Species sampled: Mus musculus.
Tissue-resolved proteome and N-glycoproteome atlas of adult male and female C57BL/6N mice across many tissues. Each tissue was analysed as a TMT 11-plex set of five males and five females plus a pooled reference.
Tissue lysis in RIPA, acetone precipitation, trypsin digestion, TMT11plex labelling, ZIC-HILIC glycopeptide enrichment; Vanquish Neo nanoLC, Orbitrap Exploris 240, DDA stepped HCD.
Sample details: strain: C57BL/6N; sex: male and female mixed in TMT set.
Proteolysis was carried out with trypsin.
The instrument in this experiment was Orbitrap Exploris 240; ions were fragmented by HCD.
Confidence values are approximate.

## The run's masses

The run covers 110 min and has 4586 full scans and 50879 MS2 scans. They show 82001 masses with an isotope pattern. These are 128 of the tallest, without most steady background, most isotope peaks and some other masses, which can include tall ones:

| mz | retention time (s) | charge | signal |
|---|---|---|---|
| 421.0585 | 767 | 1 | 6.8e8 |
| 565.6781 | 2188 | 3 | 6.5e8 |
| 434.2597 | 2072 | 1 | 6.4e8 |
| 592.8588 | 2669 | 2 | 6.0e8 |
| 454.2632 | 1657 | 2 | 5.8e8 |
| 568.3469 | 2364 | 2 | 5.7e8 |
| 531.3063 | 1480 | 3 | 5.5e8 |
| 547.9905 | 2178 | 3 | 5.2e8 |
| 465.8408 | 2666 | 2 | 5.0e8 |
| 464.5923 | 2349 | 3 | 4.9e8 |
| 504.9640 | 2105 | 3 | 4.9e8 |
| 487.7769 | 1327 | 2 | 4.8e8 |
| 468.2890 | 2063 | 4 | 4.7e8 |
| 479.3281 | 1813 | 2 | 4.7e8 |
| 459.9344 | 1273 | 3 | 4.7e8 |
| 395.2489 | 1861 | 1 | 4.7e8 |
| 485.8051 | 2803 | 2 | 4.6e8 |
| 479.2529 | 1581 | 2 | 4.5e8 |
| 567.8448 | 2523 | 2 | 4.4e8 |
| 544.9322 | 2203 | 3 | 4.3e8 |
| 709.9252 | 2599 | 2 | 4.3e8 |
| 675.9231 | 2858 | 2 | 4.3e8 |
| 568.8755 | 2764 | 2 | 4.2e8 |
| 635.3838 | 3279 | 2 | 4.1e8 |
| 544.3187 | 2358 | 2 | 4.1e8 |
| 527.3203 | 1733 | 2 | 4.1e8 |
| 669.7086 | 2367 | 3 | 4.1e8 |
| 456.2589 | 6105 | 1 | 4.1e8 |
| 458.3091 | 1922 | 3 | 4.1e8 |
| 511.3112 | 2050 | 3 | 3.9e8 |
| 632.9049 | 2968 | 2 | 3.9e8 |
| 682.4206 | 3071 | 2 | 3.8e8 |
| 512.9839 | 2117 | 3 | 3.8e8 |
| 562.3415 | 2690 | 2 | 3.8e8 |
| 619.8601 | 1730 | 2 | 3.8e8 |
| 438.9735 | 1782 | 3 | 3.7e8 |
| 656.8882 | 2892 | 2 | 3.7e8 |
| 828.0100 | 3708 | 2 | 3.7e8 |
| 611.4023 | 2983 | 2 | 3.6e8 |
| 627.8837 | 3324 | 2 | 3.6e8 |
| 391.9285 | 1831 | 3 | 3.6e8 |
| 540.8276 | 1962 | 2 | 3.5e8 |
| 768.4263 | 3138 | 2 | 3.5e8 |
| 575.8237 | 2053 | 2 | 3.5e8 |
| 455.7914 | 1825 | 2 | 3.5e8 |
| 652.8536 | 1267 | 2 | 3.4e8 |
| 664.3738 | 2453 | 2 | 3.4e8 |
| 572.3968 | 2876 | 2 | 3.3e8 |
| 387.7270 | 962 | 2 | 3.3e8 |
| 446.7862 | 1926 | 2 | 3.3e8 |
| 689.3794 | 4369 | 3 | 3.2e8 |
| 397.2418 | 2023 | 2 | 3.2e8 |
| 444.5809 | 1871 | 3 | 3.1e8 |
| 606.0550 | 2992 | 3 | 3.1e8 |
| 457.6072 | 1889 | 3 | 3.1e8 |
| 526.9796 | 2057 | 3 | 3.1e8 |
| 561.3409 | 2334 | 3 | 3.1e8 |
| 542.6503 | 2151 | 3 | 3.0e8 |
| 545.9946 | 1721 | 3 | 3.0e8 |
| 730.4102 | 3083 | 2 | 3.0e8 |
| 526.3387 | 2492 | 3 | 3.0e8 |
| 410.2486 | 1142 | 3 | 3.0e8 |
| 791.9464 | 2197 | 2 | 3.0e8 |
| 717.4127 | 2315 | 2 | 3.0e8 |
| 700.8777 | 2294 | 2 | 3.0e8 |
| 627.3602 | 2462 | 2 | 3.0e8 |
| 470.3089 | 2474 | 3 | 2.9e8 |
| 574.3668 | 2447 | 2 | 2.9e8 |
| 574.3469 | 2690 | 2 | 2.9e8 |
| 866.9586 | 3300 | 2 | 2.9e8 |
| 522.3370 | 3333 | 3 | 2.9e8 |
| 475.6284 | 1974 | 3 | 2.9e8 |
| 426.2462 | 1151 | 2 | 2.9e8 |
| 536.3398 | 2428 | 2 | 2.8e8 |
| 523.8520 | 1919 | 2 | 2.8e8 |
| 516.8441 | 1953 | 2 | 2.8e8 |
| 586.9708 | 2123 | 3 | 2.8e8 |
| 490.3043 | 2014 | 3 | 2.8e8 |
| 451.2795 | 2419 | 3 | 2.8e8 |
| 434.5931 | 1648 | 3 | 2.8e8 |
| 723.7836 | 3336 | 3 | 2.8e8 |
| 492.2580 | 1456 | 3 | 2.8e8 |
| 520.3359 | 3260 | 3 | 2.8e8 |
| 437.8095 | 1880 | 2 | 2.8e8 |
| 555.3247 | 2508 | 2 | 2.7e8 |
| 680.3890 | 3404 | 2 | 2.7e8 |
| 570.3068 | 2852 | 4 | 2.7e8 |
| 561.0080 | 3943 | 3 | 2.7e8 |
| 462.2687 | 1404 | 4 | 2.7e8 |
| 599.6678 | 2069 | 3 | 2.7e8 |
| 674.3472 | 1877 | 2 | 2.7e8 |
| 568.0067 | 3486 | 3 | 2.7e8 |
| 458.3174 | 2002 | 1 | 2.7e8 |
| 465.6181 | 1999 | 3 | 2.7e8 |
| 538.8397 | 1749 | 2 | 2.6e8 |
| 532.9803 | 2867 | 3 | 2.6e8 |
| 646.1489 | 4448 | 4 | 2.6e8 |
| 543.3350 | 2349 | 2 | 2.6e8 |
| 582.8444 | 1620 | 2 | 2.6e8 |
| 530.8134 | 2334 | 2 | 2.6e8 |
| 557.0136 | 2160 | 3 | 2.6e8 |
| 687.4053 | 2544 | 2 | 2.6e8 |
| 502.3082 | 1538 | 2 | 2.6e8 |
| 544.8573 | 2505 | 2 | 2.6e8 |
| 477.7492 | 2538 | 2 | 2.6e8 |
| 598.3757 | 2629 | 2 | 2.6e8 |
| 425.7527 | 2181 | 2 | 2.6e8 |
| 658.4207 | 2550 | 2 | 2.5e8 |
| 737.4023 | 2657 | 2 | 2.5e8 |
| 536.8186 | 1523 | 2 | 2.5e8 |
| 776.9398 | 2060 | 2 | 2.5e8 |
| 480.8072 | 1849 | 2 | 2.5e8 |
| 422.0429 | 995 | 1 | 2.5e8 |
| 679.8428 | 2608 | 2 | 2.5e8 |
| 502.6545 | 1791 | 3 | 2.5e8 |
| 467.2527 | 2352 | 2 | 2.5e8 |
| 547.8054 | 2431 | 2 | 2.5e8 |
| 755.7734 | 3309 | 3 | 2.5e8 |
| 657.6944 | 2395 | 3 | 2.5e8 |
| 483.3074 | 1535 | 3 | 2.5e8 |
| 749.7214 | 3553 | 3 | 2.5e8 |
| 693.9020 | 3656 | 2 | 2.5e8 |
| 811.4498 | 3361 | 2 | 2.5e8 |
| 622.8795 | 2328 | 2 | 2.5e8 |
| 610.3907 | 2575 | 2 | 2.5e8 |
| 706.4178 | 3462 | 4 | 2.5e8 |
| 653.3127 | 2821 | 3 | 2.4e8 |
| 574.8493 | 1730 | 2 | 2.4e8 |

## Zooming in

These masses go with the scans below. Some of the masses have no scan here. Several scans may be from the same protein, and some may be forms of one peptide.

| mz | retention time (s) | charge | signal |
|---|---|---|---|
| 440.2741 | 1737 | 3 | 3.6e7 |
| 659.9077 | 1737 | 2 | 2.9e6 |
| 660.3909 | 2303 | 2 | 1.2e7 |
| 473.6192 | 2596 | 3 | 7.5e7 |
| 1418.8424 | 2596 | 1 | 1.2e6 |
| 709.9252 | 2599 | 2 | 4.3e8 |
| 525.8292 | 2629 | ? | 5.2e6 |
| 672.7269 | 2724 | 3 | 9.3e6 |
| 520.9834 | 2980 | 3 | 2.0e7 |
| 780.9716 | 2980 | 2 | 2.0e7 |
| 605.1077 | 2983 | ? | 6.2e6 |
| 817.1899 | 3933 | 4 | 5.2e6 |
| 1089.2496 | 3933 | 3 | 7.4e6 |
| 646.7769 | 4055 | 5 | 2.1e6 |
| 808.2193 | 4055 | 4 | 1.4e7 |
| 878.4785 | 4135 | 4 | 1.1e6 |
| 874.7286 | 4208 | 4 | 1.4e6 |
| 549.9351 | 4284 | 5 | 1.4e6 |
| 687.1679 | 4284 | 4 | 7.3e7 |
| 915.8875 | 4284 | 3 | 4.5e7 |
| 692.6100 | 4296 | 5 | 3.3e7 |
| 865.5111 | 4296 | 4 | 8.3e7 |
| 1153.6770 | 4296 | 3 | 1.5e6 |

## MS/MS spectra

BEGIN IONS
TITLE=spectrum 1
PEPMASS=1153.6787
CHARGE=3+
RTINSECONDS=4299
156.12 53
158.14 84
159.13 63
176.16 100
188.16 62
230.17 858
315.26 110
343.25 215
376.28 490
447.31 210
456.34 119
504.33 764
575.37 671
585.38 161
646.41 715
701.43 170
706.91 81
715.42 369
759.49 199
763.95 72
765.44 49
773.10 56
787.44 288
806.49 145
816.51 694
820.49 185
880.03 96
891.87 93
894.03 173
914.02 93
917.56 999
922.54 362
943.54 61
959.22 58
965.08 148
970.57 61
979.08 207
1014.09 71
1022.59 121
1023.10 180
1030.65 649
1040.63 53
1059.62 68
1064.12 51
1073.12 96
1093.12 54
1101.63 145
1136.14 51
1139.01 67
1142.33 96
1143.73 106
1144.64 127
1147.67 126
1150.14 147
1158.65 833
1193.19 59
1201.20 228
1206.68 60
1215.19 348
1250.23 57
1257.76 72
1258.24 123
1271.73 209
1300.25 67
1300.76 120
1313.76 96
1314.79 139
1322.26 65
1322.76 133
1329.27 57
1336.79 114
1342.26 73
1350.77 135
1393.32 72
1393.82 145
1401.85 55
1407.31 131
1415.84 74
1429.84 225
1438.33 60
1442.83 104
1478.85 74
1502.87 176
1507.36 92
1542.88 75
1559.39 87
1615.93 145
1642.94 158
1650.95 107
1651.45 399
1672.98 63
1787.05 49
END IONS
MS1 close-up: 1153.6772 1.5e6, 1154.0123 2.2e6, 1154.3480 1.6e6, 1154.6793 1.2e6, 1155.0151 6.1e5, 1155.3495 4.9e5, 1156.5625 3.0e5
Possible identities:
- [+229.1629]-ILESDRK[+229.1629]EPLFGISTGNIITGLAAGAK[+229.1629], near certain, 99%
Protein: Carbamoyl-phosphate synthase [ammonia], mitochondrial (Cps1, Q8C196)
Peaks accounted for: 376.28 [y1], 447.31 [y2], 504.33 [y3], 575.37 [y4], 646.41 [y5], 759.49 [y6], 816.51 [y7], 917.56 [y8], 1030.65 [y9], 1143.73 [y10], 1257.76 [y11], 1314.79 [y12], 1415.84 [y13], 1502.87 [y14], 1672.98 [y16], 1336.79 [y22(2+)], 343.25 [b1], 456.34 [b2], 585.38 [b3], 787.44 [b5], 943.54 [b6], 1429.84 [b8], 715.42 [b8(2+)], 763.95 [b9(2+)], 820.49 [b10(2+)], 1787.05 [b11], 894.03 [b11(2+)], 922.54 [b12(2+)], 979.08 [b13(2+)], 1022.59 [b14(2+)], 1073.12 [b15(2+)], 1101.63 [b16(2+)], 1158.65 [b17(2+)], 1215.19 [b18(2+)], 1271.73 [b19(2+)], 1322.26 [b20(2+)], 1350.77 [b21(2+)], 1407.31 [b22(2+)], 1442.83 [b23(2+)], 1250.23 [y21-NH3(2+)], 706.91 [b8-NH3(2+)], 914.02 [b12-NH3(2+)], 970.57 [b13-NH3(2+)], 1014.09 [b14-NH3(2+)], 1064.12 [b15-H2O(2+)], 1093.12 [b16-NH3(2+)], 1150.14 [b17-NH3(2+)], 1206.68 [b18-NH3(2+)], 1313.76 [b20-NH3(2+)], 1342.26 [b21-NH3(2+)], 315.26 [a1], 1401.85 [a8], 1147.67 [parent-H2O(3+)], 230.17 [cleaved tag], 1023.10 [b14(2+) M+1], 1322.76 [b20(2+) M+1]

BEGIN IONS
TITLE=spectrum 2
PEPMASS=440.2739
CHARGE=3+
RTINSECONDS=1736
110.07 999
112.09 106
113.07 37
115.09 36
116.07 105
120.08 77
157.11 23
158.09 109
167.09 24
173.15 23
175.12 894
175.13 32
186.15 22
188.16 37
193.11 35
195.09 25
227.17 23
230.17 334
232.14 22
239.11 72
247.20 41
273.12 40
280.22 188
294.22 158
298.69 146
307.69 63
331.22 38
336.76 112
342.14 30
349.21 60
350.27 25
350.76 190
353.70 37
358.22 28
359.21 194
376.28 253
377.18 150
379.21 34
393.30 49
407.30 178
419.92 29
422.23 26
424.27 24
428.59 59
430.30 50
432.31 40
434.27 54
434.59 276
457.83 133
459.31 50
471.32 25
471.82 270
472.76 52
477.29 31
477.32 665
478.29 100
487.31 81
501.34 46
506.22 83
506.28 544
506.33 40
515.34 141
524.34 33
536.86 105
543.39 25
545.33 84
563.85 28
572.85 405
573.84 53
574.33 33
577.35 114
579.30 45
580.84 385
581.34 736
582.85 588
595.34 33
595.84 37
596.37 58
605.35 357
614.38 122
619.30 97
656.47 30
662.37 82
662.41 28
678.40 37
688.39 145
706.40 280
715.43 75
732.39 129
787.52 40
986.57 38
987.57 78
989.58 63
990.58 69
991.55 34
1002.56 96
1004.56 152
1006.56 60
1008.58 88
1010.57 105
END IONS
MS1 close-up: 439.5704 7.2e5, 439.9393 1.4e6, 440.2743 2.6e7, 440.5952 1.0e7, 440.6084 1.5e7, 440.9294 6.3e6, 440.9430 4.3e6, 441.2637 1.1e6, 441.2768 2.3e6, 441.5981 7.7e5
Possible identities:
- [+229.1629]-K[+229.1629]ILESDR, near certain, 99%
Protein: Carbamoyl-phosphate synthase [ammonia], mitochondrial (Cps1, Q8C196)
Peaks accounted for: 175.12 [y1], 377.18 [y3], 506.22 [y4], 619.30 [y5], 732.39 [y6], 294.22 [b1(2+)], 350.76 [b2(2+)], 407.30 [b3(2+)], 471.82 [b4(2+)], 515.34 [b5(2+)], 572.85 [b6(2+)], 157.11 [y1-H2O], 158.09 [y1-NH3], 273.12 [y2-NH3], 506.33 [b5-H2O(2+)], 563.85 [b6-H2O(2+)], 434.27 [parent-H2O(3+)], 112.09 [Imm-R-NH3], 230.17 [cleaved tag]
Further peaks fit a co-eluting peptide: [+229.1629]-EFVTHTK[+229.1629]/3 at m/z 440.60, with 376.28 [y1], 477.32 [y2], 506.28 [b2], 605.35 [b3], 614.38 [y3], 706.40 [b4], 715.43 [y4]

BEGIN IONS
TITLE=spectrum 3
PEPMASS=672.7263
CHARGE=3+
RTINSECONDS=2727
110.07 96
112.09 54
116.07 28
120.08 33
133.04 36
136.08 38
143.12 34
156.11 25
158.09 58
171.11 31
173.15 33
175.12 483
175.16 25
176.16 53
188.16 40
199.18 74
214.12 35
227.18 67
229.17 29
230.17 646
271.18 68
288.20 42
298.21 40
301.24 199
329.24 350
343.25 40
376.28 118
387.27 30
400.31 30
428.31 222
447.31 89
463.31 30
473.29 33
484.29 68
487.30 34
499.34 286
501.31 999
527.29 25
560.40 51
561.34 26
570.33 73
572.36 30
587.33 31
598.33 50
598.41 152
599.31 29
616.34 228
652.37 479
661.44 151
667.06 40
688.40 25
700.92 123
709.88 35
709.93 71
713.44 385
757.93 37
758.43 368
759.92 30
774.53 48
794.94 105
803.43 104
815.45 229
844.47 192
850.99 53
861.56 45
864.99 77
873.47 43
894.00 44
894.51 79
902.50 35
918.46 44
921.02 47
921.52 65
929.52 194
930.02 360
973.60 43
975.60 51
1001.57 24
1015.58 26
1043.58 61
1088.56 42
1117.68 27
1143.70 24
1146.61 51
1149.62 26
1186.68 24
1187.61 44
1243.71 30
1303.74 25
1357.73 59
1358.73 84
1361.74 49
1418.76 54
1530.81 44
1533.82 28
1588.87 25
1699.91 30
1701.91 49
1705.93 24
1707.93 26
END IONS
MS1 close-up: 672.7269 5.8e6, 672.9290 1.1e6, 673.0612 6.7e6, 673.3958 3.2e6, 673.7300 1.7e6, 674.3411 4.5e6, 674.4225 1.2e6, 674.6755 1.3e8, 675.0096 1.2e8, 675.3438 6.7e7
Possible identities:
- [+229.1629]-VVAVDC[+57.0215]GIK[+229.1629]N[+0.9840]NVIR, near certain, 99%
Protein: Carbamoyl-phosphate synthase [ammonia], mitochondrial (Cps1, Q8C196)
Peaks accounted for: 175.12 [y1], 288.20 [y2], 387.27 [y3], 501.31 [y4], 616.34 [y5], 973.60 [y6], 487.30 [y6(2+)], 1143.70 [y8], 572.36 [y8(2+)], 1303.74 [y9], 652.37 [y9(2+)], 1418.76 [y10], 709.88 [y10(2+)], 1588.87 [y12], 794.94 [y12(2+)], 844.47 [y13(2+)], 329.24 [b1], 428.31 [b2], 499.34 [b3], 598.41 [b4], 713.44 [b5], 873.47 [b6], 1043.58 [b8], 700.92 [b9(2+)], 758.43 [b10(2+)], 815.45 [b11(2+)], 864.99 [b12(2+)], 158.09 [y1-NH3], 271.18 [y2-NH3], 484.29 [y4-NH3], 599.31 [y5-NH3], 301.24 [a1], 400.31 [a2], 1015.58 [a8], 667.06 [parent-NH3(3+)], 143.12 [int VA-CO], 171.11 [int VA], 214.12 [int NV], 473.29 [int K[+229.1629]N[+0.9840]], 587.33 [int K[+229.1629]N[+0.9840]N], 688.40 [int C[+57.0215]GIK[+229.1629]], 112.09 [Imm-R-NH3], 133.04 [Imm-C(cam)], 230.17 [cleaved tag]

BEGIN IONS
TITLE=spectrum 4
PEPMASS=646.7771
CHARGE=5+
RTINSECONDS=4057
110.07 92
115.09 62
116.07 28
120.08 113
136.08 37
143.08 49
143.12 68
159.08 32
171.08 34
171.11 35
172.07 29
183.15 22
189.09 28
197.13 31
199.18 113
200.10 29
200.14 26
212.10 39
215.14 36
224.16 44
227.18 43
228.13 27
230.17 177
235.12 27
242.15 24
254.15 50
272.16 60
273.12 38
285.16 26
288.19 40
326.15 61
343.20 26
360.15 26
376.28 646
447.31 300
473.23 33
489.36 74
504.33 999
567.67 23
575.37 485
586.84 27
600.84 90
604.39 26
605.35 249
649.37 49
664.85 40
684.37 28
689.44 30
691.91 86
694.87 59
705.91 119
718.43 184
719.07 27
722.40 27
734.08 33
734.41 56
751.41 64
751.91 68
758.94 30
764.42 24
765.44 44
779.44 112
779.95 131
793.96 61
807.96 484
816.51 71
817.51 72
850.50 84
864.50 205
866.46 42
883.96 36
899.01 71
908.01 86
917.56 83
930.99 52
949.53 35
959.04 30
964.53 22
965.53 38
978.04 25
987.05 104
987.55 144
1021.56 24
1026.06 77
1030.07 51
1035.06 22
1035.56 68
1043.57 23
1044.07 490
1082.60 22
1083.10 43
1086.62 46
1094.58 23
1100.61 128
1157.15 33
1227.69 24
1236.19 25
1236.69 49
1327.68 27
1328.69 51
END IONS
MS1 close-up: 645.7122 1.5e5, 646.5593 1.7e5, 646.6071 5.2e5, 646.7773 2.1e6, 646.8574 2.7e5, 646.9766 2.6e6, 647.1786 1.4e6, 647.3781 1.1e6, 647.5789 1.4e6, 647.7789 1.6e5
Against scan 1, this peptide measures about 229.17 Da lighter. Recurring here: that scan's y1, y2, y3, y4, y7 and y8. Shifted by that mass, divided by the ion's charge: scan 1's b2 to 227.18, b8(2+) to 600.84, b9(2+) to 649.37, b10(2+) to 705.91, b11(2+) to 779.44.
Possible identities:
- ILESDRK[+229.1629]EPLFGISTGNIITGLAAGAK[+229.1629], near certain, 99%
Protein: Carbamoyl-phosphate synthase [ammonia], mitochondrial (Cps1, Q8C196)
Peaks accounted for: 376.28 [y1], 447.31 [y2], 224.16 [y2(2+)], 504.33 [y3], 575.37 [y4], 288.19 [y4(2+)], 816.51 [y7], 917.56 [y8], 227.18 [b2], 600.84 [b8(2+)], 649.37 [b9(2+)], 705.91 [b10(2+)], 779.44 [b11(2+)], 807.96 [b12(2+)], 864.50 [b13(2+)], 908.01 [b14(2+)], 987.05 [b16(2+)], 1044.07 [b17(2+)], 1100.61 [b18(2+)], 734.08 [b18(3+)], 1157.15 [b19(2+)], 1236.19 [b21(2+)], 899.01 [b14-H2O(2+)], 949.53 [b15-H2O(2+)], 978.04 [b16-H2O(2+)], 1035.06 [b17-H2O(2+)], 1035.56 [b17-NH3(2+)], 1227.69 [b21-NH3(2+)], 199.18 [a2], 115.09 [int AA-CO], 143.08 [int AA], 143.12 [int GI-CO], 159.08 [int TG], 171.08 [int ST-H2O], 171.11 [int GI], 172.07 [int GN], 189.09 [int ST], 197.13 [int IT-H2O], 200.10 [int AAG], 200.14 [int NI-CO], 215.14 [int IT], 228.13 [int NI], 242.15 [int GLA], 254.15 [int ITG-H2O], 272.16 [int ITG], 273.12 [int TGN], 285.16 [int GNI], 343.20 [int TGLA], 360.15 [int STGN], 120.08 [Imm-F], 230.17 [cleaved tag], 734.41 [b18(3+) M+1], 779.95 [b11(2+) M+1], 987.55 [b16(2+) M+1], 1236.69 [b21(2+) M+1]

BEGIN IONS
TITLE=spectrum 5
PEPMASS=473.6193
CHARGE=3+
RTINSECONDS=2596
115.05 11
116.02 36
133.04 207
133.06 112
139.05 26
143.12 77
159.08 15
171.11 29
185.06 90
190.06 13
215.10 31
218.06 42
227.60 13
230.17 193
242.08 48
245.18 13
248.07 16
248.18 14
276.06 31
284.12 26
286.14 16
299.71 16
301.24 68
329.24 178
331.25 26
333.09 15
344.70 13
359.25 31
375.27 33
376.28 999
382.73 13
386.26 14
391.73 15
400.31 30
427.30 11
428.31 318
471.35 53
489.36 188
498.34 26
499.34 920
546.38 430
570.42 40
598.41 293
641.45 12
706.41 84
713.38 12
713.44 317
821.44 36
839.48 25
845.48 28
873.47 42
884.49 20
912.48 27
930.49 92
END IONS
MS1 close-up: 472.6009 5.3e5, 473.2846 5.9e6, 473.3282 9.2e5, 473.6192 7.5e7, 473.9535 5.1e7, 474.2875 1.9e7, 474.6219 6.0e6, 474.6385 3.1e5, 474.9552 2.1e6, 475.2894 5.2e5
Relative to scan 3, this peptide measures about 597.32 Da lighter. The peaks in common include that scan's b1, b2, b3, b4, b5 and b6. Moved by the same mass: scan 3's y6 to 376.28 (y1 here), y8 to 546.38 (y3 here), y9 to 706.41 (y4 here), y10 to 821.44 (y5 here).
Possible identities:
- [+229.1629]-VVAVDC[+57.0215]GIK[+229.1629], near certain, 99%
Protein: Carbamoyl-phosphate synthase [ammonia], mitochondrial (Cps1, Q8C196)
Peaks accounted for: 376.28 [y1], 489.36 [y2], 245.18 [y2(2+)], 546.38 [y3], 706.41 [y4], 821.44 [y5], 329.24 [b1], 428.31 [b2], 499.34 [b3], 598.41 [b4], 713.44 [b5], 873.47 [b6], 930.49 [b7], 359.25 [y1-NH3], 912.48 [b7-H2O], 301.24 [a1], 400.31 [a2], 471.35 [a3], 570.42 [a4], 845.48 [a6], 143.12 [int VA-CO], 171.11 [int VA], 190.06 [int C[+57.0215]G-CO], 215.10 [int VD], 218.06 [int C[+57.0215]G], 248.07 [int DC[+57.0215]-CO], 276.06 [int DC[+57.0215]], 286.14 [int AVD], 333.09 [int DC[+57.0215]G], 133.04 [Imm-C(cam)], 230.17 [cleaved tag]

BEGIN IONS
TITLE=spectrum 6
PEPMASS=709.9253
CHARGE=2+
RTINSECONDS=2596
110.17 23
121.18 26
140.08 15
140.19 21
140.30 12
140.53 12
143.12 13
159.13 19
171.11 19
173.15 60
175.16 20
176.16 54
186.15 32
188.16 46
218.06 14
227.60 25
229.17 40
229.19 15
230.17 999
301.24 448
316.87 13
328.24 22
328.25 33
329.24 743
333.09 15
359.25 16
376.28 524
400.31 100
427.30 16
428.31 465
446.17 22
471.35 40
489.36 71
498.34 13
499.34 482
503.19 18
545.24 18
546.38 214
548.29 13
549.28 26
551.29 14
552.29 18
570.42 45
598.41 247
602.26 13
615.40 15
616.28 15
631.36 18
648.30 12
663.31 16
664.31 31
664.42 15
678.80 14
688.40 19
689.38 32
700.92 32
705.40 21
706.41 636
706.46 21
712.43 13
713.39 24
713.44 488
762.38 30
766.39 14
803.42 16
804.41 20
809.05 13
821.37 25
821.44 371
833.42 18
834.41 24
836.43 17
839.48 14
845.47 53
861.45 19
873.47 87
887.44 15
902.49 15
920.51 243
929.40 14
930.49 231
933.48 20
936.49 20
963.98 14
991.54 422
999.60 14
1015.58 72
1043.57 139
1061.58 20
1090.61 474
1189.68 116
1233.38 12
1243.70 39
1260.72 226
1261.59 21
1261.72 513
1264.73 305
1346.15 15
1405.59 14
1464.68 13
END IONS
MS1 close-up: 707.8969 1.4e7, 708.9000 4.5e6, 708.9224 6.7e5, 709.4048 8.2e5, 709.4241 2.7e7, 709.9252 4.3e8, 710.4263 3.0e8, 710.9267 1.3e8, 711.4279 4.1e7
The same neutral mass as scan 5, in a different charge state and at about the same time. Shared peaks include scan 5's b5, b6, b7, y1, y2, y3, y4 and y5.
Possible identities:
- [+229.1629]-VVAVDC[+57.0215]GIK[+229.1629], near certain, 99%
Protein: Carbamoyl-phosphate synthase [ammonia], mitochondrial (Cps1, Q8C196)
Peaks accounted for: 376.28 [y1], 489.36 [y2], 546.38 [y3], 706.41 [y4], 821.44 [y5], 920.51 [y6], 991.54 [y7], 1090.61 [y8], 329.24 [b1], 428.31 [b2], 499.34 [b3], 598.41 [b4], 713.44 [b5], 873.47 [b6], 930.49 [b7], 1043.57 [b8], 359.25 [y1-NH3], 688.40 [y4-H2O], 689.38 [y4-NH3], 803.42 [y5-H2O], 804.41 [y5-NH3], 902.49 [y6-H2O], 301.24 [a1], 400.31 [a2], 471.35 [a3], 570.42 [a4], 845.47 [a6], 1015.58 [a8], 700.92 [parent-H2O(2+)], 143.12 [int VA-CO], 171.11 [int VA], 218.06 [int C[+57.0215]G], 333.09 [int DC[+57.0215]G], 446.17 [int AVDC[+57.0215]], 230.17 [cleaved tag]

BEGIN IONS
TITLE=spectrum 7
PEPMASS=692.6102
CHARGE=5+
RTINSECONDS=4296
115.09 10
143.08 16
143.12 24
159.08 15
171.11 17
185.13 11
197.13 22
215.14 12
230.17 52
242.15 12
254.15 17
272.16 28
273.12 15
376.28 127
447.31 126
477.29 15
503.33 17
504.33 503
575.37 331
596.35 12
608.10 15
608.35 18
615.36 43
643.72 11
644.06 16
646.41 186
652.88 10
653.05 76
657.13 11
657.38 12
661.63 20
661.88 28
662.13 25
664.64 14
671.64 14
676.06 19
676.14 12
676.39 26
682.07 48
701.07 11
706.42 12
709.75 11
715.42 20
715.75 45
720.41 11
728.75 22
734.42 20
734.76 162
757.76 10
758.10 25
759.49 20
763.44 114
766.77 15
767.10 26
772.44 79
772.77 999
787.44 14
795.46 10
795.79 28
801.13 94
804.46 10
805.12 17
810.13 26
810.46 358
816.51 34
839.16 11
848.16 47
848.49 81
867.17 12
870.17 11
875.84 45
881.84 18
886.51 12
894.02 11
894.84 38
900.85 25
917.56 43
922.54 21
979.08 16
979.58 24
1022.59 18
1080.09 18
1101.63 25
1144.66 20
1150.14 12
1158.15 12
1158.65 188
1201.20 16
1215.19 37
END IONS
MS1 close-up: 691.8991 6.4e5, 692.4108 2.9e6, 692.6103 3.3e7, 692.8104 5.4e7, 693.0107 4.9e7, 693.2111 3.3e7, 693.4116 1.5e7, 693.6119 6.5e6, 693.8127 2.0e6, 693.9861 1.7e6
Same neutral mass as scan 1, in a different charge state and at about the same time. Recurring here: scan 1's y1, y2, y3, y4, y5, y6, y7 and y8.
Possible identities:
- [+229.1629]-ILESDRK[+229.1629]EPLFGISTGNIITGLAAGAK[+229.1629], near certain, 99%
Protein: Carbamoyl-phosphate synthase [ammonia], mitochondrial (Cps1, Q8C196)
Peaks accounted for: 376.28 [y1], 447.31 [y2], 504.33 [y3], 575.37 [y4], 646.41 [y5], 759.49 [y6], 816.51 [y7], 917.56 [y8], 787.44 [b5], 715.42 [b8(2+)], 477.29 [b8(3+)], 894.02 [b11(2+)], 596.35 [b11(3+)], 922.54 [b12(2+)], 615.36 [b12(3+)], 979.08 [b13(2+)], 653.05 [b13(3+)], 1022.59 [b14(2+)], 682.07 [b14(3+)], 715.75 [b15(3+)], 1101.63 [b16(2+)], 734.76 [b16(3+)], 1158.65 [b17(2+)], 772.77 [b17(3+)], 1215.19 [b18(2+)], 810.46 [b18(3+)], 848.16 [b19(3+)], 881.84 [b20(3+)], 900.85 [b21(3+)], 706.42 [b8-H2O(2+)], 1150.14 [b17-NH3(2+)], 115.09 [int AA-CO], 143.08 [int AA], 143.12 [int GI-CO], 159.08 [int TG], 171.11 [int GI], 185.13 [int LA], 197.13 [int IT-H2O], 215.14 [int IT], 242.15 [int GLA], 254.15 [int ITG-H2O], 272.16 [int ITG], 273.12 [int TGN], 230.17 [cleaved tag], 848.49 [b19(3+) M+1], 979.58 [b13(2+) M+1]

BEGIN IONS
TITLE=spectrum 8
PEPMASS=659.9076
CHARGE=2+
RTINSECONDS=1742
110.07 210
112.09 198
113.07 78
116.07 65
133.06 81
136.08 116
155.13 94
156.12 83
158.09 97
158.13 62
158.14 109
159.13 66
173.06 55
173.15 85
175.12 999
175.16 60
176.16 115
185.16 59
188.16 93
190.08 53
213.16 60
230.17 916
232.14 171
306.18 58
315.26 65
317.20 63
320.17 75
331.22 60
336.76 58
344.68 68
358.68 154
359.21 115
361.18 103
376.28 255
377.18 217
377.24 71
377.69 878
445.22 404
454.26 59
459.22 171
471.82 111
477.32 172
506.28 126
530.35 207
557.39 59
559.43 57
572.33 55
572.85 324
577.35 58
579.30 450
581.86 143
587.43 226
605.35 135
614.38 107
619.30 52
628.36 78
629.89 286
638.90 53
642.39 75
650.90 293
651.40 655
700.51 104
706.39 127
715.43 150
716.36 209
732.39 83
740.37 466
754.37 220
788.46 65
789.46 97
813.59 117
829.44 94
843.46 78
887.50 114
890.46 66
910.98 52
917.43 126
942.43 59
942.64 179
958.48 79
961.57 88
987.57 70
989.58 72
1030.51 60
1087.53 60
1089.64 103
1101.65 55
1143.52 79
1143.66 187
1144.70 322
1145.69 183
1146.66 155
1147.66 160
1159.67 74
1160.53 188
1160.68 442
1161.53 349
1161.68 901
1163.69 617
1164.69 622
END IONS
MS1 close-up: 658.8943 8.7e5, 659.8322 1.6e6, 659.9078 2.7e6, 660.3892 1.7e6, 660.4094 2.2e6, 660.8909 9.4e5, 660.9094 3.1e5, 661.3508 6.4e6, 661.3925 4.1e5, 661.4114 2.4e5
The same neutral mass as scan 2, at another charge and at about the same time. Recurring here: scan 2's b4(2+), b6(2+), y1, y3, y5 and y6.
Possible identities:
- [+229.1629]-K[+229.1629]ILESDR, very likely, 85%
Protein: Carbamoyl-phosphate synthase [ammonia], mitochondrial (Cps1, Q8C196)
Peaks accounted for: 175.12 [y1], 377.18 [y3], 619.30 [y5], 732.39 [y6], 587.43 [b1], 700.51 [b2], 813.59 [b3], 942.64 [b4], 471.82 [b4(2+)], 1144.70 [b6], 572.85 [b6(2+)], 158.09 [y1-NH3], 559.43 [a1], 650.90 [parent-H2O(2+)], 651.40 [parent-NH3(2+)], 112.09 [Imm-R-NH3], 230.17 [cleaved tag]

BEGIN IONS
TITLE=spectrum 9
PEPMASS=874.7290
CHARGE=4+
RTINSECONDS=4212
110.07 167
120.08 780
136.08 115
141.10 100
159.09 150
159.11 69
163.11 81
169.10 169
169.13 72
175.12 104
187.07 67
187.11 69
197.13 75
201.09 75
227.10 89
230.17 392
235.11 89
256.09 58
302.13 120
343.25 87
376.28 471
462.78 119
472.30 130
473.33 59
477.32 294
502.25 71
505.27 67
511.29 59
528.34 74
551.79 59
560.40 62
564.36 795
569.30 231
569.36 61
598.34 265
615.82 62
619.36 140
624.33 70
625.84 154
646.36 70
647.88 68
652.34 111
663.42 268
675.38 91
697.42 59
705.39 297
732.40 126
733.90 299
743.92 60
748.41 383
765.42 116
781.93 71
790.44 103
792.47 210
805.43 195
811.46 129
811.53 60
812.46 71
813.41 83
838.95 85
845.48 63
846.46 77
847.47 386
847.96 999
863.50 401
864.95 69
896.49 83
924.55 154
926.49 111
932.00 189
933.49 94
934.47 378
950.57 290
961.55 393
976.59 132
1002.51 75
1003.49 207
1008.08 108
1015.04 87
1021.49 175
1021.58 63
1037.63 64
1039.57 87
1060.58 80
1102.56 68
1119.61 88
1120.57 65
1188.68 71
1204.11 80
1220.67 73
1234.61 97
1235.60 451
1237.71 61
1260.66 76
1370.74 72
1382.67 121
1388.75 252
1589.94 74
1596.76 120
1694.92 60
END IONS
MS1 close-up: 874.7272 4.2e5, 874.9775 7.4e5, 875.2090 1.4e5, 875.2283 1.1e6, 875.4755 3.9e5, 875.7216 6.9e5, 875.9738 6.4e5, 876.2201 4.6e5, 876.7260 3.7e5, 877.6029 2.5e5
Possible identities:
- [+229.1629]-IEFEGQ[+0.9840]SVDFVDPNK[+229.1629]QNLIAEVSTK[+229.1629], near certain, 98%
Protein: Carbamoyl-phosphate synthase [ammonia], mitochondrial (Cps1, Q8C196)
Peaks accounted for: 376.28 [y1], 477.32 [y2], 564.36 [y3], 663.42 [y4], 792.47 [y5], 863.50 [y6], 976.59 [y7], 950.57 [y13(2+)], 1008.08 [y14(2+)], 343.25 [b1], 472.30 [b2], 619.36 [b3], 748.41 [b4], 805.43 [b5], 934.47 [b6], 1120.57 [b8], 1235.60 [b9], 1382.67 [b10], 1596.76 [b12], 1204.11 [b17(2+)], 1260.66 [b18(2+)], 1003.49 [b7-H2O], 1102.56 [b8-H2O], 159.11 [int SV-CO], 169.10 [int SV-H2O], 187.07 [int EG], 187.11 [int SV], 201.09 [int AE], 302.13 [int SVD], 569.36 [int PNK[+229.1629]], 697.42 [int PNK[+229.1629]Q], 811.46 [int PNK[+229.1629]QN], 924.55 [int PNK[+229.1629]QNL], 120.08 [Imm-F], 230.17 [cleaved tag]

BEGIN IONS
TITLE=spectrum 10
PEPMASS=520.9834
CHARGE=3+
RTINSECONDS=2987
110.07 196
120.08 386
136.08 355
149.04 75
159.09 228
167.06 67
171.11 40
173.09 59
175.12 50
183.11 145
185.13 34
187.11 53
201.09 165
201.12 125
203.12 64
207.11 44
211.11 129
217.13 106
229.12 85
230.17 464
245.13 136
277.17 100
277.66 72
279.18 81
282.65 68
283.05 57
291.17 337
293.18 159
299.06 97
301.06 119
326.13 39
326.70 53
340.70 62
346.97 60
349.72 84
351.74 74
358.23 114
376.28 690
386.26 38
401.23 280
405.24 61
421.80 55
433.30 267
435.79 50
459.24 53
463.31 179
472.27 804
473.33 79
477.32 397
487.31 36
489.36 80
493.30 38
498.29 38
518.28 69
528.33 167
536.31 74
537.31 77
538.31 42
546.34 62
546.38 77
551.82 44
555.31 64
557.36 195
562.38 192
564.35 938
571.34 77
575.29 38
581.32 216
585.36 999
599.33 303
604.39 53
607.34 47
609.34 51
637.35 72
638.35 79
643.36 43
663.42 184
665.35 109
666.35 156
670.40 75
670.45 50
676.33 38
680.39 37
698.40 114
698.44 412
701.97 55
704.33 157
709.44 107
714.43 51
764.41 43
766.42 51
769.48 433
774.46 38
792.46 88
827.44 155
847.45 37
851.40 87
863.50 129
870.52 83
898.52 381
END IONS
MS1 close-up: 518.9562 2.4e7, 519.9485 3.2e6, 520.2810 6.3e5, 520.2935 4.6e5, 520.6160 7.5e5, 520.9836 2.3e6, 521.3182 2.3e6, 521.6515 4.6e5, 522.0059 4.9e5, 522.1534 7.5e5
Against scan 9, this peptide measures about 1934.96 Da lighter. Recurring here: that scan's y1, y2, y3, y4, y5 and y6.
Possible identities:
- [+229.1629]-QNLIAEVSTK[+229.1629], near certain, 99%
Protein: Carbamoyl-phosphate synthase [ammonia], mitochondrial (Cps1, Q8C196)
Peaks accounted for: 376.28 [y1], 477.32 [y2], 564.35 [y3], 663.42 [y4], 792.46 [y5], 863.50 [y6], 358.23 [b1], 472.27 [b2], 585.36 [b3], 698.44 [b4], 769.48 [b5], 898.52 [b6], 546.34 [y3-H2O], 774.46 [y5-H2O], 557.36 [a3], 670.45 [a4], 870.52 [a6], 230.17 [cleaved tag]

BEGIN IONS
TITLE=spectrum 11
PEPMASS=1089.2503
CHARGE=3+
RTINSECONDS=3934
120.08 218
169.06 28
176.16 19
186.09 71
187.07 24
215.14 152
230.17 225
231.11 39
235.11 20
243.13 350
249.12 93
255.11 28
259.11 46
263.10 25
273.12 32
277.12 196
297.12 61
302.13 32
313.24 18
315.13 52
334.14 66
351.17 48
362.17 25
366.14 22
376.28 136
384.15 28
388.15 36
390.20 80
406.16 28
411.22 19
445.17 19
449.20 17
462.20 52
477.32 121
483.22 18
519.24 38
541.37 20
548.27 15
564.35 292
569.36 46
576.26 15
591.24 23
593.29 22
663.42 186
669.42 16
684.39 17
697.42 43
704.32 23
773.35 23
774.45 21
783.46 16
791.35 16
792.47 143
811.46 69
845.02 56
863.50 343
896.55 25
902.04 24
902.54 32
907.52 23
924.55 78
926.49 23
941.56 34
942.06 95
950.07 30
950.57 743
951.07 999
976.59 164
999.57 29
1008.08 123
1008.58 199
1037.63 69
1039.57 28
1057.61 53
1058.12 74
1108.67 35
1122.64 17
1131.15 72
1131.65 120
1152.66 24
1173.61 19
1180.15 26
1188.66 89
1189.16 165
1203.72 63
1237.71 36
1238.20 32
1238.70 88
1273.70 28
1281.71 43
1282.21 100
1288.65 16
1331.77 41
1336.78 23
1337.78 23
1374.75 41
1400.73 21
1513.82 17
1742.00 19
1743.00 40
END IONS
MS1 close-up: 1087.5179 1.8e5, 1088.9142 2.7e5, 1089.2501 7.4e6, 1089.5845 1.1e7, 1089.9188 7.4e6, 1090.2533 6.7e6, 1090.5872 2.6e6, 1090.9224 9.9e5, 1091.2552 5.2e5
Relative to scan 9, the neutral mass is about 230.16 Da lighter. Shared peaks include that scan's y2, y3, y4, y5, y6, y7, y13(2+) and y14(2+). Shifted by that mass: scan 9's b6 to 704.32.
Possible identities:
- IEFEGQSVDFVDPNK[+229.1629]QNLIAEVSTK[+229.1629], near certain, 99%
Protein: Carbamoyl-phosphate synthase [ammonia], mitochondrial (Cps1, Q8C196)
Peaks accounted for: 376.28 [y1], 477.32 [y2], 564.35 [y3], 663.42 [y4], 792.47 [y5], 863.50 [y6], 976.59 [y7], 1203.72 [y9], 1331.77 [y10], 845.02 [y11(2+)], 902.04 [y12(2+)], 950.57 [y13(2+)], 1008.08 [y14(2+)], 1057.61 [y15(2+)], 1131.15 [y16(2+)], 1188.66 [y17(2+)], 1238.20 [y18(2+)], 1281.71 [y19(2+)], 243.13 [b2], 390.20 [b3], 519.24 [b4], 576.26 [b5], 704.32 [b6], 791.35 [b7], 774.45 [y5-H2O], 941.56 [y13-H2O(2+)], 942.06 [y13-NH3(2+)], 999.57 [y14-NH3(2+)], 1122.64 [y16-NH3(2+)], 1180.15 [y17-NH3(2+)], 773.35 [b7-H2O], 215.14 [a2], 548.27 [a5], 169.06 [int EG-H2O], 186.09 [int GQ], 187.07 [int EG], 235.11 [int DF-CO], 249.12 [int EF-CO], 255.11 [int GQS-H2O], 259.11 [int EF-H2O], 263.10 [int DF], 273.12 [int GQS], 277.12 [int EF], 297.12 [int EGQ-H2O], 302.13 [int SVD], 315.13 [int EGQ], 334.14 [int FEG], 362.17 [int VDF], 388.15 [int EFE-H2O], 406.16 [int EFE], 449.20 [int SVDF], 462.20 [int FEGQ], 569.36 [int PNK[+229.1629]], 684.39 [int DPNK[+229.1629]], 697.42 [int PNK[+229.1629]Q], 811.46 [int PNK[+229.1629]QN], 924.55 [int PNK[+229.1629]QNL], 120.08 [Imm-F], 230.17 [cleaved tag], 902.54 [y12(2+) M+1], 951.07 [y13(2+) M+1], 1008.58 [y14(2+) M+1], 1058.12 [y15(2+) M+1], 1131.65 [y16(2+) M+1], 1189.16 [y17(2+) M+1], 1238.70 [y18(2+) M+1], 1282.21 [y19(2+) M+1]

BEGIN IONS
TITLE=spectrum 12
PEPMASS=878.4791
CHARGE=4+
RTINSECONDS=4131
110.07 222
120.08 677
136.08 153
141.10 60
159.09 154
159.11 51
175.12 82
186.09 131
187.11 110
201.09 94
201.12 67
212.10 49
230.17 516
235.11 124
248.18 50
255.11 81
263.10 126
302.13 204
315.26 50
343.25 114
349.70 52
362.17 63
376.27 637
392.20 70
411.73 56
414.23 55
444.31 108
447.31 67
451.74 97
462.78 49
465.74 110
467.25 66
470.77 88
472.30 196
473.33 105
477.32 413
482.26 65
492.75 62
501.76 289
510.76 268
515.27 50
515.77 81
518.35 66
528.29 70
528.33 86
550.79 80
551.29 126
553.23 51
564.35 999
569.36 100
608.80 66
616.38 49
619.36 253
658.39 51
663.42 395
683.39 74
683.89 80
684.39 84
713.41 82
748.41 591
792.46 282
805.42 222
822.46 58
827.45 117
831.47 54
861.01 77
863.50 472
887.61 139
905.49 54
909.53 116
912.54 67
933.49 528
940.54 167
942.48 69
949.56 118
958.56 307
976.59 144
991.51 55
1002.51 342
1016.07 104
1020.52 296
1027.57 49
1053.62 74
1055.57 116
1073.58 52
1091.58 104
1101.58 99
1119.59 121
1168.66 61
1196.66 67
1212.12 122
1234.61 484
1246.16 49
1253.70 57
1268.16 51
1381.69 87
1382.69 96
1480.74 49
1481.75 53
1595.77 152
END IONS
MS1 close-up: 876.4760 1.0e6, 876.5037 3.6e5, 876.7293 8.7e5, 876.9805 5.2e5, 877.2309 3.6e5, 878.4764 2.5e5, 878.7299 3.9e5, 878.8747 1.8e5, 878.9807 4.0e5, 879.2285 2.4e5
Compared with scan 11, the neutral mass is about 245.16 Da heavier. The peaks in common include that scan's y1, y2, y3, y4, y5, y6 and y7.
Possible identities:
- [+229.1629]-IEFEGQSVDFVDP[+15.9949]NK[+229.1629]QNLIAEVSTK[+229.1629], likely, 70%
Protein: Carbamoyl-phosphate synthase [ammonia], mitochondrial (Cps1, Q8C196), if the peptide is right
Peaks accounted for: 376.27 [y1], 477.32 [y2], 564.35 [y3], 663.42 [y4], 792.46 [y5], 863.50 [y6], 976.59 [y7], 958.56 [y13(2+)], 1016.07 [y14(2+)], 1196.66 [y17(2+)], 343.25 [b1], 472.30 [b2], 619.36 [b3], 748.41 [b4], 805.42 [b5], 933.49 [b6], 1020.52 [b7], 1119.59 [b8], 1234.61 [b9], 1381.69 [b10], 1480.74 [b11], 1595.77 [b12], 1268.16 [b18(2+)], 949.56 [y13-H2O(2+)], 1002.51 [b7-H2O], 1101.58 [b8-H2O], 315.26 [a1], 905.49 [a6], 159.11 [int SV-CO], 186.09 [int GQ], 187.11 [int SV], 201.09 [int AE], 235.11 [int DF-CO], 263.10 [int DF], 302.13 [int SVD], 362.17 [int VDF], 713.41 [int P[+15.9949]NK[+229.1629]Q], 827.45 [int P[+15.9949]NK[+229.1629]QN], 940.54 [int P[+15.9949]NK[+229.1629]QNL], 120.08 [Imm-F], 230.17 [cleaved tag], 1382.69 [b10 M+1], 1481.75 [b11 M+1]

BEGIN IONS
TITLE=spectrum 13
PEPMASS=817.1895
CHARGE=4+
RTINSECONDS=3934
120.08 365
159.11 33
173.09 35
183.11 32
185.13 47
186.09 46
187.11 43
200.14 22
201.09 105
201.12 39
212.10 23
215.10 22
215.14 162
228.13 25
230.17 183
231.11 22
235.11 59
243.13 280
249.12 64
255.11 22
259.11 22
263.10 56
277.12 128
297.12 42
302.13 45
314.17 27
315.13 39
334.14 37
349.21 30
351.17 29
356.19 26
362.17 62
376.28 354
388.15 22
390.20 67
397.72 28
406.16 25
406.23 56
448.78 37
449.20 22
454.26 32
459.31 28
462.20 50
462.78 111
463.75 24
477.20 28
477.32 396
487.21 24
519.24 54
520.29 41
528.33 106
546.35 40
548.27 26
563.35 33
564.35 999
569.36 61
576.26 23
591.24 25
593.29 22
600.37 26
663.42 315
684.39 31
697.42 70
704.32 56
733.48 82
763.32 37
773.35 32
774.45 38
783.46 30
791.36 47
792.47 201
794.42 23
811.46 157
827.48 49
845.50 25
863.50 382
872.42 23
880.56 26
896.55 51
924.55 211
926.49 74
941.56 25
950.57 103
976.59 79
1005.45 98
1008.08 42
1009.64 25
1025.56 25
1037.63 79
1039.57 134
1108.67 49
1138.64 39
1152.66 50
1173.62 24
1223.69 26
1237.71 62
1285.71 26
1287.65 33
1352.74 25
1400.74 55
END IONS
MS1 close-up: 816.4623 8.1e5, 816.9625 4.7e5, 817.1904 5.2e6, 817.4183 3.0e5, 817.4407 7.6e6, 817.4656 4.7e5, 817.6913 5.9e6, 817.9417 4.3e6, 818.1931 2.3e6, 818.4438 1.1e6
The same neutral mass as scan 11, in a different charge state and at about the same time. Shared peaks include that scan's y2, y3, y4, y5, y6, y7, y13(2+) and y14(2+).
Possible identities:
- IEFEGQSVDFVDPNK[+229.1629]QNLIAEVSTK[+229.1629], near certain, 99%
Protein: Carbamoyl-phosphate synthase [ammonia], mitochondrial (Cps1, Q8C196)
Peaks accounted for: 376.28 [y1], 477.32 [y2], 564.35 [y3], 663.42 [y4], 792.47 [y5], 863.50 [y6], 976.59 [y7], 950.57 [y13(2+)], 1008.08 [y14(2+)], 243.13 [b2], 390.20 [b3], 519.24 [b4], 576.26 [b5], 704.32 [b6], 791.36 [b7], 1005.45 [b9], 459.31 [y2-H2O], 546.35 [y3-H2O], 774.45 [y5-H2O], 845.50 [y6-H2O], 941.56 [y13-H2O(2+)], 773.35 [b7-H2O], 872.42 [b8-H2O], 215.14 [a2], 548.27 [a5], 159.11 [int SV-CO], 173.09 [int AE-CO], 185.13 [int IA], 186.09 [int GQ], 187.11 [int SV], 200.14 [int NL-CO], 201.09 [int AE], 212.10 [int PN], 215.10 [int VD], 228.13 [int NL], 235.11 [int DF-CO], 249.12 [int EF-CO], 259.11 [int EF-H2O], 263.10 [int DF], 277.12 [int EF], 297.12 [int EGQ-H2O], 302.13 [int SVD], 314.17 [int IAE], 315.13 [int EGQ], 334.14 [int FEG], 356.19 [int QNL], 362.17 [int VDF], 388.15 [int EFE-H2O], 406.16 [int EFE], 449.20 [int SVDF], 462.20 [int FEGQ], 477.20 [int DFVD], 569.36 [int PNK[+229.1629]], 600.37 [int NK[+229.1629]Q], 684.39 [int DPNK[+229.1629]], 697.42 [int PNK[+229.1629]Q], 811.46 [int PNK[+229.1629]QN], 924.55 [int PNK[+229.1629]QNL], 120.08 [Imm-F], 230.17 [cleaved tag]

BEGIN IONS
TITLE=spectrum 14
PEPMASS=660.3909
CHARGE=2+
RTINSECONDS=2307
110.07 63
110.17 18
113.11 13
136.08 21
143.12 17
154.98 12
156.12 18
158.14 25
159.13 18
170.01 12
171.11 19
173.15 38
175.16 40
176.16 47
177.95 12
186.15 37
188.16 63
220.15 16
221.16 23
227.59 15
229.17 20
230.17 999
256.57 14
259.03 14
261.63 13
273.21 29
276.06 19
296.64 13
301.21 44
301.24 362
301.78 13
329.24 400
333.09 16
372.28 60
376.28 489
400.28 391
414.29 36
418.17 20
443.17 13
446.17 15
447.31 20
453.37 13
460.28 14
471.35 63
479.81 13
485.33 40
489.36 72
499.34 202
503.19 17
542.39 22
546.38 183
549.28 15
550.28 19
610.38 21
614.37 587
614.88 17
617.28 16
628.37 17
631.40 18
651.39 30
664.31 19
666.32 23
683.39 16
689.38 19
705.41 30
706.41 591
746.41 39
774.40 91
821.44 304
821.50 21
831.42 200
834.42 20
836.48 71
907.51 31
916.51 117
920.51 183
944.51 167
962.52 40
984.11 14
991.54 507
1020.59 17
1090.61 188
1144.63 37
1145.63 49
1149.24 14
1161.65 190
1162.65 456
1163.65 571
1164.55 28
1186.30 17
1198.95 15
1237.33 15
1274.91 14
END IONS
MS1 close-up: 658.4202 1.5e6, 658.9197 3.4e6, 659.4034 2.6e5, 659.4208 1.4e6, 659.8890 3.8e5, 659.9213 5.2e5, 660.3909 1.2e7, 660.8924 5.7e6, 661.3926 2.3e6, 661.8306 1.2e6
Against scan 6, this peptide measures about 99.07 Da lighter. Recurring here: that scan's b1, y1, y2, y3, y4, y5, y6 and y7. Moved by the same mass: scan 6's b3 to 400.28 (b2 here), b4 to 499.34 (b3 here), b5 to 614.37 (b4 here), b6 to 774.40 (b5 here), b7 to 831.42 (b6 here).
Possible identities:
- [+229.1629]-VAVDC[+57.0215]GIK[+229.1629], near certain, 99%
Protein: Carbamoyl-phosphate synthase [ammonia], mitochondrial (Cps1, Q8C196)
Peaks accounted for: 376.28 [y1], 489.36 [y2], 546.38 [y3], 706.41 [y4], 821.44 [y5], 920.51 [y6], 991.54 [y7], 329.24 [b1], 400.28 [b2], 499.34 [b3], 614.37 [b4], 774.40 [b5], 831.42 [b6], 944.51 [b7], 689.38 [y4-NH3], 301.24 [a1], 372.28 [a2], 471.35 [a3], 746.41 [a5], 916.51 [a7], 651.39 [parent-H2O(2+)], 143.12 [int AV-CO], 171.11 [int AV], 276.06 [int DC[+57.0215]], 333.09 [int DC[+57.0215]G], 446.17 [int AVDC[+57.0215]], 230.17 [cleaved tag]

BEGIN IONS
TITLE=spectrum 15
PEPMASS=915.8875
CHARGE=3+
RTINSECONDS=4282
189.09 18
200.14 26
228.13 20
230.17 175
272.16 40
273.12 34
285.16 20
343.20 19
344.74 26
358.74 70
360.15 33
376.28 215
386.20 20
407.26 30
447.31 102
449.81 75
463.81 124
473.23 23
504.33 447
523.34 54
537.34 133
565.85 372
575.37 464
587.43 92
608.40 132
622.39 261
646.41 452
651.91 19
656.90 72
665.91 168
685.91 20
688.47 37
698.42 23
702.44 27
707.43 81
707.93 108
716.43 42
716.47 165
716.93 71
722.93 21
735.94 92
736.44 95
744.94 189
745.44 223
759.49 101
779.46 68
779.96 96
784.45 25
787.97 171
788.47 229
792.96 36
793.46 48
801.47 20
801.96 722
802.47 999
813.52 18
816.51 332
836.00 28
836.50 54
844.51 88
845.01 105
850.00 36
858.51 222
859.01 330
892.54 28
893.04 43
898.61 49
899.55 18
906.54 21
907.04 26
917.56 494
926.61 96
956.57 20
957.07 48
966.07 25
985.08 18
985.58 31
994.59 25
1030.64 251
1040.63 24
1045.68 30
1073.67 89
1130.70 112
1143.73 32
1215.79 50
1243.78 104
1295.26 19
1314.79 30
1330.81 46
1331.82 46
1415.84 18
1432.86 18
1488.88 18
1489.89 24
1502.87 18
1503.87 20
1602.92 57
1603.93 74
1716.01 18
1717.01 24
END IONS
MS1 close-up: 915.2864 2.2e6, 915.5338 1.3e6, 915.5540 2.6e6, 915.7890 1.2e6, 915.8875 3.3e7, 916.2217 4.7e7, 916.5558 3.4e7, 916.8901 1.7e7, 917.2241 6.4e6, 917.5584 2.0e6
Relative to scan 4, the neutral mass is about 484.21 Da lighter. Recurring here: that scan's y1, y2, y3, y4, y7 and y8. Moved by the same mass, divided by the ion's charge: that scan's b8(2+) to 358.74 (b2(2+) here), b9(2+) to 407.26 (b3(2+) here), b10(2+) to 463.81 (b4(2+) here), b11(2+) to 537.34 (b5(2+) here), b12(2+) to 565.85 (b6(2+) here).
Possible identities:
- [+229.1629]-K[+229.1629]EPLFGISTGNIITGLAAGAK[+229.1629], near certain, 99%
Protein: Carbamoyl-phosphate synthase [ammonia], mitochondrial (Cps1, Q8C196)
Peaks accounted for: 376.28 [y1], 447.31 [y2], 504.33 [y3], 575.37 [y4], 646.41 [y5], 759.49 [y6], 816.51 [y7], 917.56 [y8], 1030.64 [y9], 1143.73 [y10], 1314.79 [y12], 1415.84 [y13], 1502.87 [y14], 587.43 [b1], 716.47 [b2], 358.74 [b2(2+)], 813.52 [b3], 407.26 [b3(2+)], 926.61 [b4], 463.81 [b4(2+)], 1073.67 [b5], 537.34 [b5(2+)], 1130.70 [b6], 565.85 [b6(2+)], 1243.78 [b7], 622.39 [b7(2+)], 1330.81 [b8], 665.91 [b8(2+)], 716.43 [b9(2+)], 1488.88 [b10], 744.94 [b10(2+)], 1602.92 [b11], 801.96 [b11(2+)], 1716.01 [b12], 858.51 [b12(2+)], 899.55 [y8-H2O], 656.90 [b8-H2O(2+)], 707.43 [b9-H2O(2+)], 735.94 [b10-H2O(2+)], 792.96 [b11-H2O(2+)], 793.46 [b11-NH3(2+)], 850.00 [b12-NH3(2+)], 906.54 [b13-NH3(2+)], 956.57 [b14-H2O(2+)], 957.07 [b14-NH3(2+)], 985.08 [b15-H2O(2+)], 985.58 [b15-NH3(2+)], 688.47 [a2], 898.61 [a4], 1045.68 [a5], 1215.79 [a7], 189.09 [int ST], 200.14 [int NI-CO], 228.13 [int NI], 272.16 [int ITG], 273.12 [int TGN], 285.16 [int GNI], 343.20 [int TGLA], 360.15 [int STGN], 386.20 [int TGNI], 230.17 [cleaved tag], 707.93 [b9-H2O(2+) M+1], 716.93 [b9(2+) M+1], 736.44 [b10-H2O(2+) M+1], 745.44 [b10(2+) M+1], 802.47 [b11(2+) M+1], 859.01 [b12(2+) M+1], 907.04 [b13-NH3(2+) M+1], 1331.82 [b8 M+1], 1489.89 [b10 M+1], 1503.87 [y14 M+1], 1603.93 [b11 M+1], 1717.01 [b12 M+1]

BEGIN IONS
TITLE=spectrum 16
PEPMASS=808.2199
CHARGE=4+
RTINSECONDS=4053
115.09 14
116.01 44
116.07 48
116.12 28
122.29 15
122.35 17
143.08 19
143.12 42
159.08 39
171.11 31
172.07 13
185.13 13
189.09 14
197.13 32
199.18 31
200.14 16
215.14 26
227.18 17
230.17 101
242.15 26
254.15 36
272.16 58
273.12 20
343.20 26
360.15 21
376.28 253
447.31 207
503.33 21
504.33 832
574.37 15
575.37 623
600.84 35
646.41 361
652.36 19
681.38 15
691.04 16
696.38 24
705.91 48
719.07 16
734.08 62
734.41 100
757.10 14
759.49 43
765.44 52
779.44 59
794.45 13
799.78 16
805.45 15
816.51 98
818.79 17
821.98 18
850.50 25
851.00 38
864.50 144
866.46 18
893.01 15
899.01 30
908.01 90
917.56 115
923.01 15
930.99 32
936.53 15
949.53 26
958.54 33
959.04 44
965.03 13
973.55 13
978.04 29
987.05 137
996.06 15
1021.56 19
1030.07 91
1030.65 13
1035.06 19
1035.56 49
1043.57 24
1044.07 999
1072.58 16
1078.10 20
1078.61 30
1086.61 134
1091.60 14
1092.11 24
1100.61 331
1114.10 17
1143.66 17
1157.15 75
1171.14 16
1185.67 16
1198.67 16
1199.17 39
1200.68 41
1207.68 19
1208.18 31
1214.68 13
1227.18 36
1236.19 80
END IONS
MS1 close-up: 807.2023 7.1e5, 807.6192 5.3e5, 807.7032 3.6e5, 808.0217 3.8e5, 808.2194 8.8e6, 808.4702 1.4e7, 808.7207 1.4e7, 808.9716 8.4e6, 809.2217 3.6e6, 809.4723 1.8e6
Same neutral mass as scan 4, in a different charge state and at about the same time. Recurring here: that scan's b19(2+), b21(2+), y1, y2, y3, y4, y7 and y8.
Possible identities:
- ILESDRK[+229.1629]EPLFGISTGNIITGLAAGAK[+229.1629], near certain, 99%
Protein: Carbamoyl-phosphate synthase [ammonia], mitochondrial (Cps1, Q8C196)
Peaks accounted for: 376.28 [y1], 447.31 [y2], 504.33 [y3], 575.37 [y4], 646.41 [y5], 759.49 [y6], 816.51 [y7], 917.56 [y8], 1030.65 [y9], 227.18 [b2], 1200.68 [b8], 600.84 [b8(2+)], 705.91 [b10(2+)], 779.44 [b11(2+)], 864.50 [b13(2+)], 908.01 [b14(2+)], 958.54 [b15(2+)], 987.05 [b16(2+)], 1044.07 [b17(2+)], 696.38 [b17(3+)], 1100.61 [b18(2+)], 734.08 [b18(3+)], 1157.15 [b19(2+)], 1207.68 [b20(2+)], 805.45 [b20(3+)], 1236.19 [b21(2+)], 899.01 [b14-H2O(2+)], 949.53 [b15-H2O(2+)], 978.04 [b16-H2O(2+)], 1035.06 [b17-H2O(2+)], 1035.56 [b17-NH3(2+)], 1091.60 [b18-H2O(2+)], 1092.11 [b18-NH3(2+)], 1198.67 [b20-H2O(2+)], 1227.18 [b21-H2O(2+)], 199.18 [a2], 115.09 [int AA-CO], 143.08 [int AA], 143.12 [int GI-CO], 159.08 [int TG], 171.11 [int GI], 172.07 [int GN], 185.13 [int LA], 189.09 [int ST], 197.13 [int IT-H2O], 215.14 [int IT], 242.15 [int GLA], 254.15 [int ITG-H2O], 272.16 [int ITG], 273.12 [int TGN], 343.20 [int TGLA], 360.15 [int STGN], 230.17 [cleaved tag], 734.41 [b18(3+) M+1], 959.04 [b15(2+) M+1], 1199.17 [b20-H2O(2+) M+1], 1208.18 [b20(2+) M+1]

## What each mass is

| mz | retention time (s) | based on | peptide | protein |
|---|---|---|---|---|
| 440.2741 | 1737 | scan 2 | [+229.1629]-K[+229.1629]ILESDR | Cps1 |
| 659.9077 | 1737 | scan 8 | [+229.1629]-K[+229.1629]ILESDR | Cps1 |
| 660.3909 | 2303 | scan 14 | [+229.1629]-VAVDC[+57.0215]GIK[+229.1629] | Cps1 |
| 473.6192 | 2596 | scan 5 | [+229.1629]-VVAVDC[+57.0215]GIK[+229.1629] | Cps1 |
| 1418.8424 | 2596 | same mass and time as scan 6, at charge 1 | [+229.1629]-VVAVDC[+57.0215]GIK[+229.1629] | Cps1 |
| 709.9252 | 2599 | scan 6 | [+229.1629]-VVAVDC[+57.0215]GIK[+229.1629] | Cps1 |
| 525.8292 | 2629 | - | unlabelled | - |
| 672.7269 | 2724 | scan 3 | [+229.1629]-VVAVDC[+57.0215]GIK[+229.1629]N[+0.9840]NVIR | Cps1 |
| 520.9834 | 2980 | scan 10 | [+229.1629]-QNLIAEVSTK[+229.1629] | Cps1 |
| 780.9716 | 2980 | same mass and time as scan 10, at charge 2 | [+229.1629]-QNLIAEVSTK[+229.1629] | Cps1 |
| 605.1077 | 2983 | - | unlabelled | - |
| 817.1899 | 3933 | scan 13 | IEFEGQSVDFVDPNK[+229.1629]QNLIAEVSTK[+229.1629] | Cps1 |
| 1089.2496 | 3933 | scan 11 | IEFEGQSVDFVDPNK[+229.1629]QNLIAEVSTK[+229.1629] | Cps1 |
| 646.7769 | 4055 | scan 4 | ILESDRK[+229.1629]EPLFGISTGNIITGLAAGAK[+229.1629] | Cps1 |
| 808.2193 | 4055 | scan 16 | ILESDRK[+229.1629]EPLFGISTGNIITGLAAGAK[+229.1629] | Cps1 |
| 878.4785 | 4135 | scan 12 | [+229.1629]-IEFEGQSVDFVDP[+15.9949]NK[+229.1629]QNLIAEVSTK[+229.1629] (uncertain) | Cps1, if the peptide is right |
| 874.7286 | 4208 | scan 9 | [+229.1629]-IEFEGQ[+0.9840]SVDFVDPNK[+229.1629]QNLIAEVSTK[+229.1629] | Cps1 |
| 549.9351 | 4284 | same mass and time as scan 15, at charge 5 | [+229.1629]-K[+229.1629]EPLFGISTGNIITGLAAGAK[+229.1629] | Cps1 |
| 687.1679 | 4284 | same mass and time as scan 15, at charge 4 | [+229.1629]-K[+229.1629]EPLFGISTGNIITGLAAGAK[+229.1629] | Cps1 |
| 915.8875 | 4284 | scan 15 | [+229.1629]-K[+229.1629]EPLFGISTGNIITGLAAGAK[+229.1629] | Cps1 |
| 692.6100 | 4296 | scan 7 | [+229.1629]-ILESDRK[+229.1629]EPLFGISTGNIITGLAAGAK[+229.1629] | Cps1 |
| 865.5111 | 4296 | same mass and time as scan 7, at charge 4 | [+229.1629]-ILESDRK[+229.1629]EPLFGISTGNIITGLAAGAK[+229.1629] | Cps1 |
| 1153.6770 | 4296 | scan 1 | [+229.1629]-ILESDRK[+229.1629]EPLFGISTGNIITGLAAGAK[+229.1629] | Cps1 |

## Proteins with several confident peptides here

- Scans 1, 2, 3, 4, 5, 6, 7, 8, 9, 10, 11, 13, 14, 15 and 16: 8 peptides of Carbamoyl-phosphate synthase [ammonia], mitochondrial (Cps1, Q8C196). These scans cover residues 183-207, 220-233 and 280-307 of its 1500 residues. Scan 12 may belong here too.